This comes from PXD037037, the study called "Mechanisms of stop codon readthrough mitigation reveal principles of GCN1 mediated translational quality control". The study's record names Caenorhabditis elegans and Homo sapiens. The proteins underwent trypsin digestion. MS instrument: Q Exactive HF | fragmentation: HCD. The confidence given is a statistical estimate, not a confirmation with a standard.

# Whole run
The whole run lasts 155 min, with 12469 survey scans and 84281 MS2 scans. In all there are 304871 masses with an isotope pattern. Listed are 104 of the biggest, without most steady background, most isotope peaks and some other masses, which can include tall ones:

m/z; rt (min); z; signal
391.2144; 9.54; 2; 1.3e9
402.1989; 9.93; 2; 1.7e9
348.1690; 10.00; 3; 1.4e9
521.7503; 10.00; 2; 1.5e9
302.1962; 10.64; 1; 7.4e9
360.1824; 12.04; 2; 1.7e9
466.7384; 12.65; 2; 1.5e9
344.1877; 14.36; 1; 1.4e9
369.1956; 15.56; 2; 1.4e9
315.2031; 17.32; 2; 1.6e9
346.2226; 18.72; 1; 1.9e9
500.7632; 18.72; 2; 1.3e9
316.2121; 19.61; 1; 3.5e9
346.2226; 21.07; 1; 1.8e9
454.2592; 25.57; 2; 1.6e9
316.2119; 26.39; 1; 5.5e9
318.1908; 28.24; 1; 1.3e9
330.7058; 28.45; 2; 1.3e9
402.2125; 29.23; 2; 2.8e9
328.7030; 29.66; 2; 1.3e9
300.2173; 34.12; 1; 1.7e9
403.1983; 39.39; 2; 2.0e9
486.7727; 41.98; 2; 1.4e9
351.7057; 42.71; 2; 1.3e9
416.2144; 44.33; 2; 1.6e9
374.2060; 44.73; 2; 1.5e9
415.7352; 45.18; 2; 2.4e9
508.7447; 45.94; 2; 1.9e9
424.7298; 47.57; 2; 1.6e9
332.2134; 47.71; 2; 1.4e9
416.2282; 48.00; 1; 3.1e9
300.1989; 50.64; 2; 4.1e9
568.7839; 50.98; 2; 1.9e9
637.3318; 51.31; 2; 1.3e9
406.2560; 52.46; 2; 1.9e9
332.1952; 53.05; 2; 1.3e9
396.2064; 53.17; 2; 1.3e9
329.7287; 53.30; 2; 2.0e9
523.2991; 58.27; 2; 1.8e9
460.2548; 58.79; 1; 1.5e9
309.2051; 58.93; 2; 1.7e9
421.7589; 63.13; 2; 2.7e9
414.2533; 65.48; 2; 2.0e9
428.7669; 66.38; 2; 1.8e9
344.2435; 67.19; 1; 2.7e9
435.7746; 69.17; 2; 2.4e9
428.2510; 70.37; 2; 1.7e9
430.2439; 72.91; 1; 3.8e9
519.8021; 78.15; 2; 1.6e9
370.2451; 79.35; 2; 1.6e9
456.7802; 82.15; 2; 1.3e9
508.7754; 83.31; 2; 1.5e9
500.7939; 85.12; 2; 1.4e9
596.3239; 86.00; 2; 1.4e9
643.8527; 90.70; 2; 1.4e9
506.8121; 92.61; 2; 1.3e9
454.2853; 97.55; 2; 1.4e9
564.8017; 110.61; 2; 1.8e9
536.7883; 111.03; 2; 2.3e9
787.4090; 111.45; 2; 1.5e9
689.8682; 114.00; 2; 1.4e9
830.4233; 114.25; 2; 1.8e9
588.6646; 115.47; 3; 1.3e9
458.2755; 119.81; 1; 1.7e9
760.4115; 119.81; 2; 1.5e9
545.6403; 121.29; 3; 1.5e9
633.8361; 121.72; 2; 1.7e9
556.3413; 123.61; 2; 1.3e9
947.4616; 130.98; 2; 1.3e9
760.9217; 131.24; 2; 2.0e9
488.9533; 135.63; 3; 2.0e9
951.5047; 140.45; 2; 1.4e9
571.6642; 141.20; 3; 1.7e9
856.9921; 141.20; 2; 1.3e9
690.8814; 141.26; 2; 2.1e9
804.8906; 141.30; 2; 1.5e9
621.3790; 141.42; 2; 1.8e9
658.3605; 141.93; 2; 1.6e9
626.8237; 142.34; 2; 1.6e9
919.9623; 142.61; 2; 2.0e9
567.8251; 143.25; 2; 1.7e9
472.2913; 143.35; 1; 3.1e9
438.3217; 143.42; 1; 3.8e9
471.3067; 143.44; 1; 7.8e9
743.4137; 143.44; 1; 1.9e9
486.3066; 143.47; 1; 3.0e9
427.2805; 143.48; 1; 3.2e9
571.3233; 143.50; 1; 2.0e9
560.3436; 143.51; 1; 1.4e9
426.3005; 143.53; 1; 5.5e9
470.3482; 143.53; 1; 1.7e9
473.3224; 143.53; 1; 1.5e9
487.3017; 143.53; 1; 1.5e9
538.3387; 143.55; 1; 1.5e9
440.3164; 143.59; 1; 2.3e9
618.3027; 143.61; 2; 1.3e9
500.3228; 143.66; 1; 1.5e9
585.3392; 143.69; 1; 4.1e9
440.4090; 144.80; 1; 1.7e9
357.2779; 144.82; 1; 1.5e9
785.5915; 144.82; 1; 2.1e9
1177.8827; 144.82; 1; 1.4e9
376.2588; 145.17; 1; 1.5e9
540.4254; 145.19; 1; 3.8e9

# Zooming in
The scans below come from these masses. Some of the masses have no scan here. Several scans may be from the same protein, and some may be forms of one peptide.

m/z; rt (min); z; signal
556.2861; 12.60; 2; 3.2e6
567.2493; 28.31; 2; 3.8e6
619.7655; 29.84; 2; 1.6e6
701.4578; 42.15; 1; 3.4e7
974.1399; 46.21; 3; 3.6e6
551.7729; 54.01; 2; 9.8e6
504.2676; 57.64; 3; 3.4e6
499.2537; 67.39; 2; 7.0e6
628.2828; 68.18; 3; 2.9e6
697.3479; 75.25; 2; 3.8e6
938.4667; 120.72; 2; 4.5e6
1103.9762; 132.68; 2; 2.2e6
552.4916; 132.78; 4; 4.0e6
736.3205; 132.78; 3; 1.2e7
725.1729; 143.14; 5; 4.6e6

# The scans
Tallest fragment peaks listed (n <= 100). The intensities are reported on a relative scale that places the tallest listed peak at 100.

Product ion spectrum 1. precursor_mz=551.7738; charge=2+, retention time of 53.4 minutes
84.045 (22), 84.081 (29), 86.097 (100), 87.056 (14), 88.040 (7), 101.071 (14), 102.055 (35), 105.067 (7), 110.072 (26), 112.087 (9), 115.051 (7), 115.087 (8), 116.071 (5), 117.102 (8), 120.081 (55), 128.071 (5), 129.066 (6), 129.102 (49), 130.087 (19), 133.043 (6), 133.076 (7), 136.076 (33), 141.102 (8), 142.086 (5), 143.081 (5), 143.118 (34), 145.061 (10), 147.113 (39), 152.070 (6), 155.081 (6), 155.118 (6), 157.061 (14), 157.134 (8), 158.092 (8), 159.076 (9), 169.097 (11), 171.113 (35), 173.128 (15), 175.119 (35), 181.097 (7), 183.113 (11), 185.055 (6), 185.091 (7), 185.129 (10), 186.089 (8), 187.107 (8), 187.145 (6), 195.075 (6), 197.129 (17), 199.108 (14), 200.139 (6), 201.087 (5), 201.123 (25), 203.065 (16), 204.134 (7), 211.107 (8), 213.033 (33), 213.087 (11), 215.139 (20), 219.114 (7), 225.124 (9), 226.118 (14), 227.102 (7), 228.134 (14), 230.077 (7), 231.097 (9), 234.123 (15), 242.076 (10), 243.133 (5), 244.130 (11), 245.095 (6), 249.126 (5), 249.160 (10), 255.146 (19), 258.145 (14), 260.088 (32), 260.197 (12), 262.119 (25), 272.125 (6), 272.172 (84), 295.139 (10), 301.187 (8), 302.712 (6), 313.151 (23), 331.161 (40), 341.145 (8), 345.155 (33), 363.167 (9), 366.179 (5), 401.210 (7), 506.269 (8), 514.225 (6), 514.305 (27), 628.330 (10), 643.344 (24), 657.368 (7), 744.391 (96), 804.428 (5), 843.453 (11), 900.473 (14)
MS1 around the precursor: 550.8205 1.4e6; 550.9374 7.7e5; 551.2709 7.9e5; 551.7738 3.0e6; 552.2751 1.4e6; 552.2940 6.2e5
ID: SN(+0.98)GVTEIEPR
Posterior probability: 0.98
Peak assignments: {"175.119": "y1 +R", "272.172": "y2 +P", "401.210": "y3 +E", "514.305": "y4 +I", "643.344": "y5 +E", "744.391": "y6 +T", "843.453": "y7 +V", "900.473": "y8 +G", "203.065": "b2 +SN(+0.98)", "260.088": "b3 +G", "158.092": "y1-NH3", "255.146": "y2-NH3", "185.055": "b2-H2O", "242.076": "b3-H2O", "341.145": "b4-H2O", "258.145": "internal-GVT", "272.125": "internal-N(+0.98)GV", "84.045": "imm E-H2O", "86.097": "imm L/I", "102.055": "imm E", "112.087": "imm R-NH3"}

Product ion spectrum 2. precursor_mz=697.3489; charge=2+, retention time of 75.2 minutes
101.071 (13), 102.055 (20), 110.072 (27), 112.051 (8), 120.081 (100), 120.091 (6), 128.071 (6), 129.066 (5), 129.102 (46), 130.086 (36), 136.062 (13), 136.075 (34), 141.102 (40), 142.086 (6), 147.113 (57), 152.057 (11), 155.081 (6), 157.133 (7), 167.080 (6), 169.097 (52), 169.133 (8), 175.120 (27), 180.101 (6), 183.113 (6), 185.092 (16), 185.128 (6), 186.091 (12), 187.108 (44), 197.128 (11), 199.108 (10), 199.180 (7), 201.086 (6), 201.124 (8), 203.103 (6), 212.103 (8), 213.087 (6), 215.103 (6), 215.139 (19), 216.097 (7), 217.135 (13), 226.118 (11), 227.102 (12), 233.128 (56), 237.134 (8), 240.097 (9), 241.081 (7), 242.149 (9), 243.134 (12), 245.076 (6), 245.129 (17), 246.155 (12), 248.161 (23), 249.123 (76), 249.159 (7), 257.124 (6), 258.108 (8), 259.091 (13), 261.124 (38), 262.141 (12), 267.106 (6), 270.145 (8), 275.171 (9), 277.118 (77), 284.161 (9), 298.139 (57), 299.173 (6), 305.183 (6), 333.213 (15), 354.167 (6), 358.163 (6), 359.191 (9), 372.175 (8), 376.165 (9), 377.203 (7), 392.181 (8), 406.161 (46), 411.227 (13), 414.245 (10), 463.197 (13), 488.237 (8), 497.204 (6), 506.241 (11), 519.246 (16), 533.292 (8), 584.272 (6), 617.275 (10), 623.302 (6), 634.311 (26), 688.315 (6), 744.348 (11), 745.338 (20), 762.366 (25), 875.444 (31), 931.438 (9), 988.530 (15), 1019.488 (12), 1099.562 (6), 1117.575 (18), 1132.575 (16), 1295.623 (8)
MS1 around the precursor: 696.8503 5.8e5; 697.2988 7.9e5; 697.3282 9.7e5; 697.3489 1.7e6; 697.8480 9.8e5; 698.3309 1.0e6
ID: FEELIQQEETK
Posterior probability: 0.99
Peak assignments: {"147.113": "y1 +K", "248.161": "y2 +T", "377.203": "y3 +E", "506.241": "y4 +E", "634.311": "y5 +Q", "762.366": "y6 +Q", "875.444": "y7 +I", "988.530": "y8 +L", "1117.575": "y9 +E", "277.118": "b2 +FE", "406.161": "b3 +E", "519.246": "b4 +L", "129.102": "y1-H2O", "130.086": "y1-NH3", "359.191": "y3-H2O", "488.237": "y4-H2O", "617.275": "y5-NH3", "744.348": "y6-H2O", "745.338": "y6-NH3", "1099.562": "y9-H2O", "249.123": "a2", "354.167": "internal-EEL-H2O", "372.175": "internal-EEL", "101.071": "imm Q", "102.055": "imm E", "120.081": "imm F"}

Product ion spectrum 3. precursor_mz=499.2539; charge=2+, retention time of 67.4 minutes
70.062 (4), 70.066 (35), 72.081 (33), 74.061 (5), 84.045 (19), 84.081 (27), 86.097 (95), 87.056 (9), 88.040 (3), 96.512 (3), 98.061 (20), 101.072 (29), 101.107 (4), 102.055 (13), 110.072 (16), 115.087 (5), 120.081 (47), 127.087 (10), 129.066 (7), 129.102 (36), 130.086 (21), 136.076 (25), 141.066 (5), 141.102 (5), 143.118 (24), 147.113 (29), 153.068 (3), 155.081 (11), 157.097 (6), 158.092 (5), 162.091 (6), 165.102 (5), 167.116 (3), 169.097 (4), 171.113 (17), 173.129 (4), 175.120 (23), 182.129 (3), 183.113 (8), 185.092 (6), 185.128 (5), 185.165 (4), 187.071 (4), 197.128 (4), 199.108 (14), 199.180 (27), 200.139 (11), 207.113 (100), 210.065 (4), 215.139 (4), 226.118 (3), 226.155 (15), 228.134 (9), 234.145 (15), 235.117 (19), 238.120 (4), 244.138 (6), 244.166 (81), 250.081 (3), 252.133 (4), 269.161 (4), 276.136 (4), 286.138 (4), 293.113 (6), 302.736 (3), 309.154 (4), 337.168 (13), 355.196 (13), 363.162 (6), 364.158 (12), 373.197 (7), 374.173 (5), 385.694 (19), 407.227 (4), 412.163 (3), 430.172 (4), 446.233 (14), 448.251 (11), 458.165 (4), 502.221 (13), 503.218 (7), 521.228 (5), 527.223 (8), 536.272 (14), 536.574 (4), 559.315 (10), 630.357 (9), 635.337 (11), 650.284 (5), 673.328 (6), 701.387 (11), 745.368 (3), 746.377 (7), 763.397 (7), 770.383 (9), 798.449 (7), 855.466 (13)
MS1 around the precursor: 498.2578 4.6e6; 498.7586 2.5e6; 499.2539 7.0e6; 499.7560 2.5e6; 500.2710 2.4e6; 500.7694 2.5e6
ID: SFQVYEPK
Posterior probability: 0.98
Peak assignments: {"147.113": "y1 +K", "244.166": "y2 +P", "536.272": "y4 +YE", "635.337": "y5 +V", "763.397": "y6 +Q", "363.162": "b3 +SFQ", "129.102": "y1-H2O", "130.086": "y1-NH3", "226.155": "y2-H2O", "355.196": "y3-H2O", "746.377": "y6-NH3", "373.197": "y6-H2O^2", "207.113": "a2", "70.066": "imm P", "72.081": "imm V", "84.045": "imm E-H2O", "84.081": "imm K-NH3", "101.072": "imm Q", "101.107": "imm K", "102.055": "imm E", "120.081": "imm F", "136.076": "imm Y"}

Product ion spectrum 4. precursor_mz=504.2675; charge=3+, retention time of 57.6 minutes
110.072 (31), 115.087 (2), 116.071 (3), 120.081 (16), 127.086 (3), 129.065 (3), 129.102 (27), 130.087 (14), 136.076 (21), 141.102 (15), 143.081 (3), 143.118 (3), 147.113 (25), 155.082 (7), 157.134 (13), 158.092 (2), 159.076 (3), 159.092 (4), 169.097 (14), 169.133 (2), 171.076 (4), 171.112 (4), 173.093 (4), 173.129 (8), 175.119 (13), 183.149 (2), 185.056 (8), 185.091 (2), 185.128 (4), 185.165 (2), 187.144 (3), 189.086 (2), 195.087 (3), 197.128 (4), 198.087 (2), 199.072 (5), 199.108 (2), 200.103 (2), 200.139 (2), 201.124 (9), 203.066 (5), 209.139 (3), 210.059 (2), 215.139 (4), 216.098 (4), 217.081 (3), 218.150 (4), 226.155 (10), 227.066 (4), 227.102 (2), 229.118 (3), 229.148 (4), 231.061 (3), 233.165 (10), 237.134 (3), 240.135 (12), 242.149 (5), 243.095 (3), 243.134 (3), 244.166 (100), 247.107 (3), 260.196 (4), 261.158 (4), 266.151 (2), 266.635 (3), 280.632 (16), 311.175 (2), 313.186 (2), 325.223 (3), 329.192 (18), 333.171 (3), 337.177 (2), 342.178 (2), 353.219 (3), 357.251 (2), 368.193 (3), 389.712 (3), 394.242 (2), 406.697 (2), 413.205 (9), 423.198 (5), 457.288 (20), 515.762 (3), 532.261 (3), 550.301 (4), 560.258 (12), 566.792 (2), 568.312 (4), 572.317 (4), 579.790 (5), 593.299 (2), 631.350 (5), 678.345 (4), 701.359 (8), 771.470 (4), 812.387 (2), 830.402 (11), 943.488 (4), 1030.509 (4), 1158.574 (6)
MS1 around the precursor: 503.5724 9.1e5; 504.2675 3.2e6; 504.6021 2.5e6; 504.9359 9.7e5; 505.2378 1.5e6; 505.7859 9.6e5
ID: PAAIGASLEEDGPRK
Posterior probability: 0.95
Peak assignments: {"147.113": "y1 +K", "457.288": "y4 +GPR", "229.148": "y4^2", "572.317": "y5 +D", "701.359": "y6 +E", "830.402": "y7 +E", "943.488": "y8 +L", "1030.509": "y9 +S", "515.762": "y9^2", "1158.574": "y11 +GA", "579.790": "y11^2", "169.097": "b2 +PA", "240.135": "b3 +A", "353.219": "b4 +I", "568.312": "b7 +GAS", "129.102": "y1-H2O", "130.087": "y1-NH3", "342.178": "y6-H2O^2", "812.387": "y7-H2O", "406.697": "y7-H2O^2", "550.301": "b7-H2O", "141.102": "a2", "325.223": "a4", "198.087": "internal-GAS-H2O", "216.098": "internal-GAS", "242.149": "internal-AIG", "313.186": "internal-AAIG"}

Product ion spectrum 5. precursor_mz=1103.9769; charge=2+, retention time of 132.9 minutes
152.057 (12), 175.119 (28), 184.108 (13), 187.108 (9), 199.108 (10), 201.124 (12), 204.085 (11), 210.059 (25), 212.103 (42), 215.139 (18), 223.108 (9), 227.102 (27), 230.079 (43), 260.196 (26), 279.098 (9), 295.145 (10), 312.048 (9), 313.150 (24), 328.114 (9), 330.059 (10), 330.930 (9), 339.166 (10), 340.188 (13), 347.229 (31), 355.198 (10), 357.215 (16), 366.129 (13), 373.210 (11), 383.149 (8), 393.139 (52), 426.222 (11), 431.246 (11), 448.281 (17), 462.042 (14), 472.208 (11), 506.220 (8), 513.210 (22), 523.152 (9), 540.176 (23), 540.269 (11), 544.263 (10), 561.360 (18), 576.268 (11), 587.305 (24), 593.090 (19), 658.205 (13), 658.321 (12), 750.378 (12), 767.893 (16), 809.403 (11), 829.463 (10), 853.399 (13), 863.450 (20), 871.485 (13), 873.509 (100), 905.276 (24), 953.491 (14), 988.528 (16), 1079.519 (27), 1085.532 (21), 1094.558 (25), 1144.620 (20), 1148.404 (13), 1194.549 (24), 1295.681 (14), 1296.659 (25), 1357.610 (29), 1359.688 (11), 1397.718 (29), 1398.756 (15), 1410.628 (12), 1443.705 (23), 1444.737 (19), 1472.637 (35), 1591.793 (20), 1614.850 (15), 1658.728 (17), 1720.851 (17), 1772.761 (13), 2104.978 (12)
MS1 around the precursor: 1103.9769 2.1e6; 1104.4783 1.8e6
ID: SSYPNWDYDSELYAFGHR
Posterior probability: 0.99
Peak assignments: {"175.119": "y1 +R", "587.305": "y5", "750.378": "y6 +Y", "863.450": "y7 +L", "1079.519": "y9 +SE", "540.269": "y9^2", "1194.549": "y10 +D", "1357.610": "y11 +Y", "1472.637": "y12 +D", "1658.728": "y13 +W", "1772.761": "y14 +N"}

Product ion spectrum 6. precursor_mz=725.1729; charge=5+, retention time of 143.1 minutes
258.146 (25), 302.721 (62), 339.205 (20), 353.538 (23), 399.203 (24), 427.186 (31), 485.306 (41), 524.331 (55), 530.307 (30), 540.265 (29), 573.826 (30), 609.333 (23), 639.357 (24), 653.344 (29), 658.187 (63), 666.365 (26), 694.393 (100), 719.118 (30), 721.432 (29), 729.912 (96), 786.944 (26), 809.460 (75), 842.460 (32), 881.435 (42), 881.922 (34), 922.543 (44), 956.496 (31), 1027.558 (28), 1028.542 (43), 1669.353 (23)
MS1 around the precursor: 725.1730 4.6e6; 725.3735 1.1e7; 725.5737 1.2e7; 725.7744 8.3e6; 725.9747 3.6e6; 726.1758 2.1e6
ID: APEELIEAIDSHLLDDEC(+57.02)LAGIASHLGIDHLVR
Posterior probability: 0.90
Peak assignments: {"524.331": "y4", "639.357": "y5 +D", "809.460": "y7 +GI", "922.543": "y8 +L", "530.307": "y9^2 +H", "573.826": "y10^2 +S", "609.333": "y11^2 +A", "694.393": "y13^2 +GI", "729.912": "y14^2 +A", "427.186": "b4", "540.265": "b5 +L", "653.344": "b6 +I", "881.435": "b16^2"}

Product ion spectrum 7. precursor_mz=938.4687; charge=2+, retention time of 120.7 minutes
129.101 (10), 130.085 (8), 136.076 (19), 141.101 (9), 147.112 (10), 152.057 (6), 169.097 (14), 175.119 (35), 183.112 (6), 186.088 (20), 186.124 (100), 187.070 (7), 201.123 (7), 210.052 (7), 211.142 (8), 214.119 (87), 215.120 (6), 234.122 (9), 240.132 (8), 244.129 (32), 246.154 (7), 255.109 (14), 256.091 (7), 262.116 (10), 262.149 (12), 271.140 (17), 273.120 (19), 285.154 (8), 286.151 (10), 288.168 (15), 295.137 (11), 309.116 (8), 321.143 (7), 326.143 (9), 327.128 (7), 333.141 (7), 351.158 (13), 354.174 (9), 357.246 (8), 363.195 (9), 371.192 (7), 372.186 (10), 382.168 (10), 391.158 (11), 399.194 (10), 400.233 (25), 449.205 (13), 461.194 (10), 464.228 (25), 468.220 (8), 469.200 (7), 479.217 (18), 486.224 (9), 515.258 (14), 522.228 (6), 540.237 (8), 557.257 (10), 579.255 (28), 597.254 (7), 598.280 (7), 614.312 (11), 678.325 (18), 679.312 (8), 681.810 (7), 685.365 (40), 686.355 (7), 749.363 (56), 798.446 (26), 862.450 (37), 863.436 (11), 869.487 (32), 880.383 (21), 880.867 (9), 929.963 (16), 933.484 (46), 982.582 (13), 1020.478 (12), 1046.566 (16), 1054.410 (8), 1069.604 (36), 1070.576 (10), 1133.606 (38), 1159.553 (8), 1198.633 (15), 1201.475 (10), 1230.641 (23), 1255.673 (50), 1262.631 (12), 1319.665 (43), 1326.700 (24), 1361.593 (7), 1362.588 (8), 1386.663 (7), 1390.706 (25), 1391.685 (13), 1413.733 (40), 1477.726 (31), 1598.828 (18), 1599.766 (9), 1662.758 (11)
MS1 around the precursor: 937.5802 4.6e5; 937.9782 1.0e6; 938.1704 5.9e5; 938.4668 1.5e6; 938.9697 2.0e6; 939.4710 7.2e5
ID: NVGQSAGESLAIAVDM(+15.99)AAR
Posterior probability: 0.99
Peak assignments: {"175.119": "y1 +R", "246.154": "y2 +A", "464.228": "y4 +M(+15.99)A", "579.255": "y5 +D", "678.325": "y6 +V", "749.363": "y7 +A", "862.450": "y8 +I", "933.484": "y9 +A", "1046.566": "y10 +L", "1133.606": "y11 +S", "1262.631": "y12 +E", "1319.665": "y13 +G", "1390.706": "y14 +A", "1477.726": "y15 +S", "214.119": "b2 +NV", "271.140": "b3 +G", "399.194": "b4 +Q", "486.224": "b5 +S", "400.233": "y4-CH4SO", "515.258": "y5-CH4SO", "685.365": "y7-CH4SO", "798.446": "y8-CH4SO", "869.487": "y9-CH4SO", "1069.604": "y11-CH4SO", "1326.700": "y14-CH4SO", "1413.733": "y15-CH4SO", "382.168": "b4-NH3", "468.220": "b5-H2O", "469.200": "b5-NH3", "540.237": "b6-NH3", "186.124": "a2", "929.963": "precursor-NH3^2", "183.112": "internal-SL-H2O", "186.088": "internal-GQ", "187.070": "internal-GE", "201.123": "internal-SL", "255.109": "internal-GQS-H2O", "273.120": "internal-GQS", "285.154": "internal-VGQ", "372.186": "internal-VGQS", "215.120": "b2+i"}

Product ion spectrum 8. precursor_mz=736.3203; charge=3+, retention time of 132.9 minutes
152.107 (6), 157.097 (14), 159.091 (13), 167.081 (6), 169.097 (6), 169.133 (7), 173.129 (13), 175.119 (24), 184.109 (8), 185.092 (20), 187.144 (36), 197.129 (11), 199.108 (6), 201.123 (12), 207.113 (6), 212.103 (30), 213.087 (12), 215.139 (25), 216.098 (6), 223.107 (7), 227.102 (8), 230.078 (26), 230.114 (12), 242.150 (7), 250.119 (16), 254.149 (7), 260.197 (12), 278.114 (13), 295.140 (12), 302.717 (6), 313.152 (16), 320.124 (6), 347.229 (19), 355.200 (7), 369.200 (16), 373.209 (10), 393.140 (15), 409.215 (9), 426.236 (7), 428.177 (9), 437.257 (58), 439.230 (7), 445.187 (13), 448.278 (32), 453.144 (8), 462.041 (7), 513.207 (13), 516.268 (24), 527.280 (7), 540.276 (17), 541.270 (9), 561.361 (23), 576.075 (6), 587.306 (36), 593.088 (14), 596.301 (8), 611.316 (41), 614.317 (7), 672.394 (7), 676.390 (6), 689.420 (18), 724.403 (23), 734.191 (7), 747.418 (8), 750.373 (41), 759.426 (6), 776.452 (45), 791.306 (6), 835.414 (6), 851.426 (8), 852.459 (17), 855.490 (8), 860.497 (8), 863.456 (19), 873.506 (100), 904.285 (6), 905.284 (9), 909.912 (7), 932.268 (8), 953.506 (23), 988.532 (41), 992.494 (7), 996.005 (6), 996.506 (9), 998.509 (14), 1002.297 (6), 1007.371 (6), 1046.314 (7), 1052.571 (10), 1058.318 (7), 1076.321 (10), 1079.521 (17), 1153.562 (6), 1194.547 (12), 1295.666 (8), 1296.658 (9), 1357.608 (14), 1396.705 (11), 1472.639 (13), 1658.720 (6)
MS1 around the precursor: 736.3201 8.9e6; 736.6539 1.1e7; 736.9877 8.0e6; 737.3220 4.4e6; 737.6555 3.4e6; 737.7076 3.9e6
The same neutral mass as scan 5, at another charge and at about the same time. Recurring here: that scan's y6, y7, y9, y9^2, y10, y11, y12 and y13.
ID: SSYPNWDYDSELYAFGHR
Posterior probability: 0.99
Peak assignments: {"175.119": "y1 +R", "369.200": "y3 +GH", "516.268": "y4 +F", "587.306": "y5 +A", "750.373": "y6 +Y", "863.456": "y7 +L", "992.494": "y8 +E", "1079.521": "y9 +S", "540.276": "y9^2", "1194.547": "y10 +D", "1357.608": "y11 +Y", "1472.639": "y12 +D", "1658.720": "y13 +W", "320.124": "b3-H2O", "159.091": "imm W"}

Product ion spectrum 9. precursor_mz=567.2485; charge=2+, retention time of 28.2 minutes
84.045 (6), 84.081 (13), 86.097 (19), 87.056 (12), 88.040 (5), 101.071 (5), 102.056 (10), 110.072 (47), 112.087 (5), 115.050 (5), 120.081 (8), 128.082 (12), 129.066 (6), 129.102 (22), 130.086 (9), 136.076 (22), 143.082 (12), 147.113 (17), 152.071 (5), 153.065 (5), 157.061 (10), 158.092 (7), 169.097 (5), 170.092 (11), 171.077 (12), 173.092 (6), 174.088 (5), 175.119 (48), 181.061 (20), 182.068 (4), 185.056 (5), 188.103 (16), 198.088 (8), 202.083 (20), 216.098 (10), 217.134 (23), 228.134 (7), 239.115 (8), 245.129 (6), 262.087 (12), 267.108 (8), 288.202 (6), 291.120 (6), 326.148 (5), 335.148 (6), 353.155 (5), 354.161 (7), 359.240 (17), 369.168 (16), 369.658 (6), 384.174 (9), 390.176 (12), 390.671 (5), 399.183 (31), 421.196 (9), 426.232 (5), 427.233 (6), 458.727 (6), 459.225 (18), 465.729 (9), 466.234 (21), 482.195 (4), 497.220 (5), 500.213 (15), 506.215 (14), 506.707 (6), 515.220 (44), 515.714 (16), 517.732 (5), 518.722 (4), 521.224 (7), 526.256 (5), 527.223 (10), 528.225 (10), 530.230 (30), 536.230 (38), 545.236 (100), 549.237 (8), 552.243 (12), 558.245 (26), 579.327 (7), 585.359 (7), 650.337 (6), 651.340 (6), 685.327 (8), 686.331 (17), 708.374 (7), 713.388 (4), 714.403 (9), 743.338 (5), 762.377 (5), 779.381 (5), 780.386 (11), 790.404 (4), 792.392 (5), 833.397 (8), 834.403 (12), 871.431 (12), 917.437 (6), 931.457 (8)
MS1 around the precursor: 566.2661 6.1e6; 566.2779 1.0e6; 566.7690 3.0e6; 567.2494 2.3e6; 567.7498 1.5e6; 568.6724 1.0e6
ID: unassigned

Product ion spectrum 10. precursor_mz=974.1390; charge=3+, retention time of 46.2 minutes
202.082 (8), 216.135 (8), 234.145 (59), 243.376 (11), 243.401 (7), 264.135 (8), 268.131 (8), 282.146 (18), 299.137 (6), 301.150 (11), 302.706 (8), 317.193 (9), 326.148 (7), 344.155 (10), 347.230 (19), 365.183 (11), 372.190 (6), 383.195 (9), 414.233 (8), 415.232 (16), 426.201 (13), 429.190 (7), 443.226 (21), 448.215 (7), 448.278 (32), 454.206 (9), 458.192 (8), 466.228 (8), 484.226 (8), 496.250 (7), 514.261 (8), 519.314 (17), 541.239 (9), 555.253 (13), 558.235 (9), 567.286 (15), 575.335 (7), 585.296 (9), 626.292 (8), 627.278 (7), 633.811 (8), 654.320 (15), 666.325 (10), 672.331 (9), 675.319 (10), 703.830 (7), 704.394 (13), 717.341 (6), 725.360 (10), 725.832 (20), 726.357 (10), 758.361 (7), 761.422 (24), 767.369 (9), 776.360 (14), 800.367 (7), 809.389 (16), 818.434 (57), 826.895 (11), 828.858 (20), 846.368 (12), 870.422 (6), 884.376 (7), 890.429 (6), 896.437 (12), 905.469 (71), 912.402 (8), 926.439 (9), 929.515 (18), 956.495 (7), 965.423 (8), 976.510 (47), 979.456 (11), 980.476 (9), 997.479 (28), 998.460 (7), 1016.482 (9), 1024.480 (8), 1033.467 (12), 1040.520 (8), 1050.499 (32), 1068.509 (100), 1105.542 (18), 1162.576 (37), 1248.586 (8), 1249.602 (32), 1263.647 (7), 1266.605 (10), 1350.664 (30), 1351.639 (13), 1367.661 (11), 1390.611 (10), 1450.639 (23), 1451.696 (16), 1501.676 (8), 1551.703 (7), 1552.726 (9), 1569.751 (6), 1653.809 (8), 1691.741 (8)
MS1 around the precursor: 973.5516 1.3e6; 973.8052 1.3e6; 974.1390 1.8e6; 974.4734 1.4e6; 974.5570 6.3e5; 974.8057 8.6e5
ID: AASNVAASHSTAPTTTTTSGEASGGGQATISK as its M+1 isotope
Posterior probability: 0.99
Peak assignments: {"234.145": "y2 +SK", "347.230": "y3 +I", "448.278": "y4 +T", "519.314": "y5 +A", "704.394": "y7 +GQ", "761.422": "y8 +G", "818.434": "y9 +G", "905.469": "y10 +S", "976.510": "y11 +A", "1105.542": "y12 +E", "1162.576": "y13 +G", "1249.602": "y14 +S", "1350.664": "y15 +T", "1451.696": "y16 +T", "726.357": "y16^2", "1552.726": "y17 +T", "1653.809": "y18 +T", "926.439": "y20^2 +PT", "344.155": "b4", "443.226": "b5 +V", "514.261": "b6 +A", "585.296": "b7 +A", "672.331": "b8 +S", "809.389": "b9 +H", "896.437": "b10 +S", "997.479": "b11 +T", "1068.509": "b12 +A", "1266.605": "b14 +PT", "633.811": "b14^2", "1367.661": "b15 +T", "1569.751": "b17 +TT", "216.135": "y2-H2O", "717.341": "y16-H2O^2", "326.148": "b4-H2O", "426.201": "b5-NH3", "496.250": "b6-H2O", "567.286": "b7-H2O", "654.320": "b8-H2O", "979.456": "b11-H2O", "1050.499": "b12-H2O", "1248.586": "b14-H2O", "675.319": "b15-H2O^2", "776.360": "b17-H2O^2", "826.895": "b18-H2O^2", "870.422": "b19-H2O^2", "415.232": "a5", "202.082": "internal-SN", "301.150": "internal-SNV", "372.190": "internal-ASNV", "414.233": "internal-QATI"}

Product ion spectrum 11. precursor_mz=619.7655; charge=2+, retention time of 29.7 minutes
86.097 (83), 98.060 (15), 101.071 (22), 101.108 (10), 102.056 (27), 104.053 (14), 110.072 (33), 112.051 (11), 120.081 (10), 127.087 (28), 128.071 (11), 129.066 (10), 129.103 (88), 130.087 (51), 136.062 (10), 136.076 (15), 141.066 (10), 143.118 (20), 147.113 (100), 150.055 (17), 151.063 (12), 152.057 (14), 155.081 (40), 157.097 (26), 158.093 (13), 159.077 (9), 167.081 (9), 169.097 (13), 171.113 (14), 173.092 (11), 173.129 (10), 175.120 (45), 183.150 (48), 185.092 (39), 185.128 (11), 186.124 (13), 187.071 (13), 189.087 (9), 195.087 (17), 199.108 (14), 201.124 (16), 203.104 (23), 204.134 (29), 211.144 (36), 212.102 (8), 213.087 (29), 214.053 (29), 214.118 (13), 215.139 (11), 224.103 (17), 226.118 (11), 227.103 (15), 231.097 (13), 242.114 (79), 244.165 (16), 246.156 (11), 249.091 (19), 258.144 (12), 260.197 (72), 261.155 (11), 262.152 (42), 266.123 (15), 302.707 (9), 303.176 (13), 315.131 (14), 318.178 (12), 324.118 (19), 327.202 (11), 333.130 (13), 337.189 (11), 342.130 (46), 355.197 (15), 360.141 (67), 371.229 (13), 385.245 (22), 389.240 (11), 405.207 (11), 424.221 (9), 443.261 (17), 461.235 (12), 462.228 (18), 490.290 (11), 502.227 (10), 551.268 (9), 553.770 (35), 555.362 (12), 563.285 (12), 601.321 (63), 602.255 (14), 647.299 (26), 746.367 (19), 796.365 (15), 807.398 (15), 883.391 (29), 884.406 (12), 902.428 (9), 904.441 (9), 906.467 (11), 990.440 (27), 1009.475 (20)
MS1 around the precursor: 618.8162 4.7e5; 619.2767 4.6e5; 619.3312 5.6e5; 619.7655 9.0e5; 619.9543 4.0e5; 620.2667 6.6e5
ID: TM(+15.99)DEVGEQADK
Posterior probability: 0.90
Peak assignments: {"147.113": "y1 +K", "461.235": "y4 +QAD", "647.299": "y6 +GE", "746.367": "y7 +V", "990.440": "y9 +DE", "249.091": "b2 +TM(+15.99)", "129.103": "y1-H2O", "130.087": "y1-NH3", "185.092": "b2-CH4SO", "101.071": "imm Q", "101.108": "imm K", "102.056": "imm E", "104.053": "imm M"}

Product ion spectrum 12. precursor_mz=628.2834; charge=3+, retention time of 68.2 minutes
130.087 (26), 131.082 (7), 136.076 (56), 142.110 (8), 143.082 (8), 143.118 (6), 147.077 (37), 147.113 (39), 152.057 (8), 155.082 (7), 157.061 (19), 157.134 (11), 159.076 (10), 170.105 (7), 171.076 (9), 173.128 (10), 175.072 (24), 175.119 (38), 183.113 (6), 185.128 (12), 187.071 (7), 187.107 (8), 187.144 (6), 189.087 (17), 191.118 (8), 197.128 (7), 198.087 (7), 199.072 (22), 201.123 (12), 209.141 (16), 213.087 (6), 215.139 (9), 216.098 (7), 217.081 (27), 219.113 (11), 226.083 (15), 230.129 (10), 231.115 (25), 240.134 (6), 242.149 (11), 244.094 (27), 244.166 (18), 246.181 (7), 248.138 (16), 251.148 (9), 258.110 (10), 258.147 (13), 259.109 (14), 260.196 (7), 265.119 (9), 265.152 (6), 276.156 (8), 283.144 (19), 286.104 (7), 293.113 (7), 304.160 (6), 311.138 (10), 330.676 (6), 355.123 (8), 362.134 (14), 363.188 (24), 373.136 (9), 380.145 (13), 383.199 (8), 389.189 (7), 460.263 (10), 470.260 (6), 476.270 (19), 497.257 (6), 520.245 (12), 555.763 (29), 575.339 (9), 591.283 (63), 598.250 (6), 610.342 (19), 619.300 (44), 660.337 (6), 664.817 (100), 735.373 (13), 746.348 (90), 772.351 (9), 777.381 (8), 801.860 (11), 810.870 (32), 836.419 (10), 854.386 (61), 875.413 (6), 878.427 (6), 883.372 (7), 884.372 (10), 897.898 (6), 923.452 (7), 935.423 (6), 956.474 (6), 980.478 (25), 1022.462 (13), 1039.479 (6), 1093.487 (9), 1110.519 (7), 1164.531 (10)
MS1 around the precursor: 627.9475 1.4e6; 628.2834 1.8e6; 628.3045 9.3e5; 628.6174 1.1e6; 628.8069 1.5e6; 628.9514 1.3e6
ID: SSSEYFAASYEAERER as its M+1 isotope
Posterior probability: 0.99
Peak assignments: {"175.119": "y1 +R", "304.160": "y2 +E", "460.263": "y3 +R", "660.337": "y5 +AE", "330.676": "y5^2", "1039.479": "y8 +SYE", "520.245": "y8^2", "1110.519": "y9 +A", "555.763": "y9^2", "591.283": "y10^2 +A", "664.817": "y11^2 +F", "746.348": "y12^2 +Y", "810.870": "y13^2 +E", "854.386": "y14^2 +S", "897.898": "y15^2 +S", "175.072": "b2 +SS", "935.423": "y7-NH3", "1022.462": "y8-NH3", "1093.487": "y9-NH3", "1164.531": "y10-NH3", "801.860": "y13-H2O^2", "157.061": "b2-H2O", "244.094": "b3-H2O", "373.136": "b4-H2O", "147.077": "a2", "131.082": "internal-AS-CO", "143.082": "internal-AA", "159.076": "internal-AS", "189.087": "internal-SE-CO", "191.118": "internal-FA-CO", "199.072": "internal-SE-H2O", "217.081": "internal-SE", "219.113": "internal-FA", "265.119": "internal-EY-CO", "283.144": "internal-YF-CO", "293.113": "internal-EY", "311.138": "internal-YF", "362.134": "internal-SEY-H2O", "380.145": "internal-SEY", "136.076": "imm Y"}

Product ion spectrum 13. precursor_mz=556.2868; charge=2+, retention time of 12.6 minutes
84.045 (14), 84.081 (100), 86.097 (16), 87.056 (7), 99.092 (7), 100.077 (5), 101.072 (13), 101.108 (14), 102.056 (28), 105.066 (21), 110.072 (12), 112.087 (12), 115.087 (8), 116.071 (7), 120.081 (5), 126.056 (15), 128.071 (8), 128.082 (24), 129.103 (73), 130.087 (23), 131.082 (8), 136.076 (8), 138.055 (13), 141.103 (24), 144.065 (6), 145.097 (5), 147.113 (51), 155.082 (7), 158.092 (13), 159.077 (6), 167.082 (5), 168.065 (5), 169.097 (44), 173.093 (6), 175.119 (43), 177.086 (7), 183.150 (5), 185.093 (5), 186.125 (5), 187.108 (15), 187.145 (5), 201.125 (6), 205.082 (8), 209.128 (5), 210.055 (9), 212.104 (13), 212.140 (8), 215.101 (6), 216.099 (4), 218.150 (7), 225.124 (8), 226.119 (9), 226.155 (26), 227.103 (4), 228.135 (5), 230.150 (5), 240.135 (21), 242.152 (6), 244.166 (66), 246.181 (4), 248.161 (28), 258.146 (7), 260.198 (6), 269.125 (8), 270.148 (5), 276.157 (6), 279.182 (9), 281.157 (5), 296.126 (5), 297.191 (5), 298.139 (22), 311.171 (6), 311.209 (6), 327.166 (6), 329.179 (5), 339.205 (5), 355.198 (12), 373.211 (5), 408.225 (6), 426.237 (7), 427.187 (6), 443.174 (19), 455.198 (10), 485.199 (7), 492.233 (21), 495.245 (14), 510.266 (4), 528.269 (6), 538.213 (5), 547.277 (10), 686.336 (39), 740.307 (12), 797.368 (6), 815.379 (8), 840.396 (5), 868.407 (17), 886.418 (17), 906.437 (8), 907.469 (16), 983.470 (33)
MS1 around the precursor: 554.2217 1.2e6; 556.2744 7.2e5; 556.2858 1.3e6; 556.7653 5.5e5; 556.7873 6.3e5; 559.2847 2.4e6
ID: KPAEPSEEPK
Posterior probability: 0.99
Peak assignments: {"147.113": "y1 +K", "244.166": "y2 +P", "373.211": "y3 +E", "686.336": "y6 +PSE", "815.379": "y7 +E", "886.418": "y8 +A", "983.470": "y9 +P", "492.233": "y9^2", "226.155": "b2 +KP", "297.191": "b3 +A", "426.237": "b4 +E", "868.407": "b8", "129.103": "y1-H2O", "130.087": "y1-NH3", "355.198": "y3-H2O", "797.368": "y7-H2O", "209.128": "b2-NH3", "279.182": "b3-H2O", "408.225": "b4-H2O", "101.108": "a1", "547.277": "precursor-H2O^2", "298.139": "internal-PAE", "443.174": "internal-EPSE", "84.045": "imm E-H2O", "84.081": "imm K-NH3", "102.056": "imm E"}

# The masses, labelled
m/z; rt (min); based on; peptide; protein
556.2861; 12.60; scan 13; KPAEPSEEPK; npp-16
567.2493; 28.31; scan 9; no label; -
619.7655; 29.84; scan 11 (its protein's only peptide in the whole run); TM(+15.99)DEVGEQADK; mtx-2 (rests on one peptide)
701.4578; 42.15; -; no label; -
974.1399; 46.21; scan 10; AASNVAASHSTAPTTTTTSGEASGGGQATISK as its M+1 isotope; hpo-35
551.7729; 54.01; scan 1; SN(+0.98)GVTEIEPR; mrpl-44
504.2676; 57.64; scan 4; PAAIGASLEEDGPRK; sart-3
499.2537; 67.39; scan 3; SFQVYEPK; Uncharacterized protein (O16266)
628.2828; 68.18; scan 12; SSSEYFAASYEAERER as its M+1 isotope; Uncharacterized protein (O16266)
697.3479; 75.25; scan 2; FEELIQQEETK; sart-3
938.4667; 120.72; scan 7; NVGQSAGESLAIAVDM(+15.99)AAR; mrpl-44
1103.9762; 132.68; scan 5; SSYPNWDYDSELYAFGHR; mrpl-44
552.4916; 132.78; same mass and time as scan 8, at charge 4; SSYPNWDYDSELYAFGHR; mrpl-44
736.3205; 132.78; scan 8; SSYPNWDYDSELYAFGHR; mrpl-44
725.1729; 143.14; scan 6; APEELIEAIDSHLLDDEC(+57.02)LAGIASHLGIDHLVR; mrpl-44

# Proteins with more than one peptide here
- Scans 1, 5, 6, 7 and 8: 4 peptides of Large ribosomal subunit protein mL44 (mrpl-44, P34384). These scans cover residues 50-67, 137-169, 232-241 and 266-284 of its 394 residues.
- Scans 2 and 4: 2 peptides of Spliceosome associated factor 3, U4/U6 recycling protein (sart-3, Q17430). These scans cover residues 236-246 and 771-785 of its 836 residues.
- Scans 3 and 12: 2 peptides of Uncharacterized protein (CELE_F40A3.6, O16266). These scans cover residues 115-138 of its 258 residues.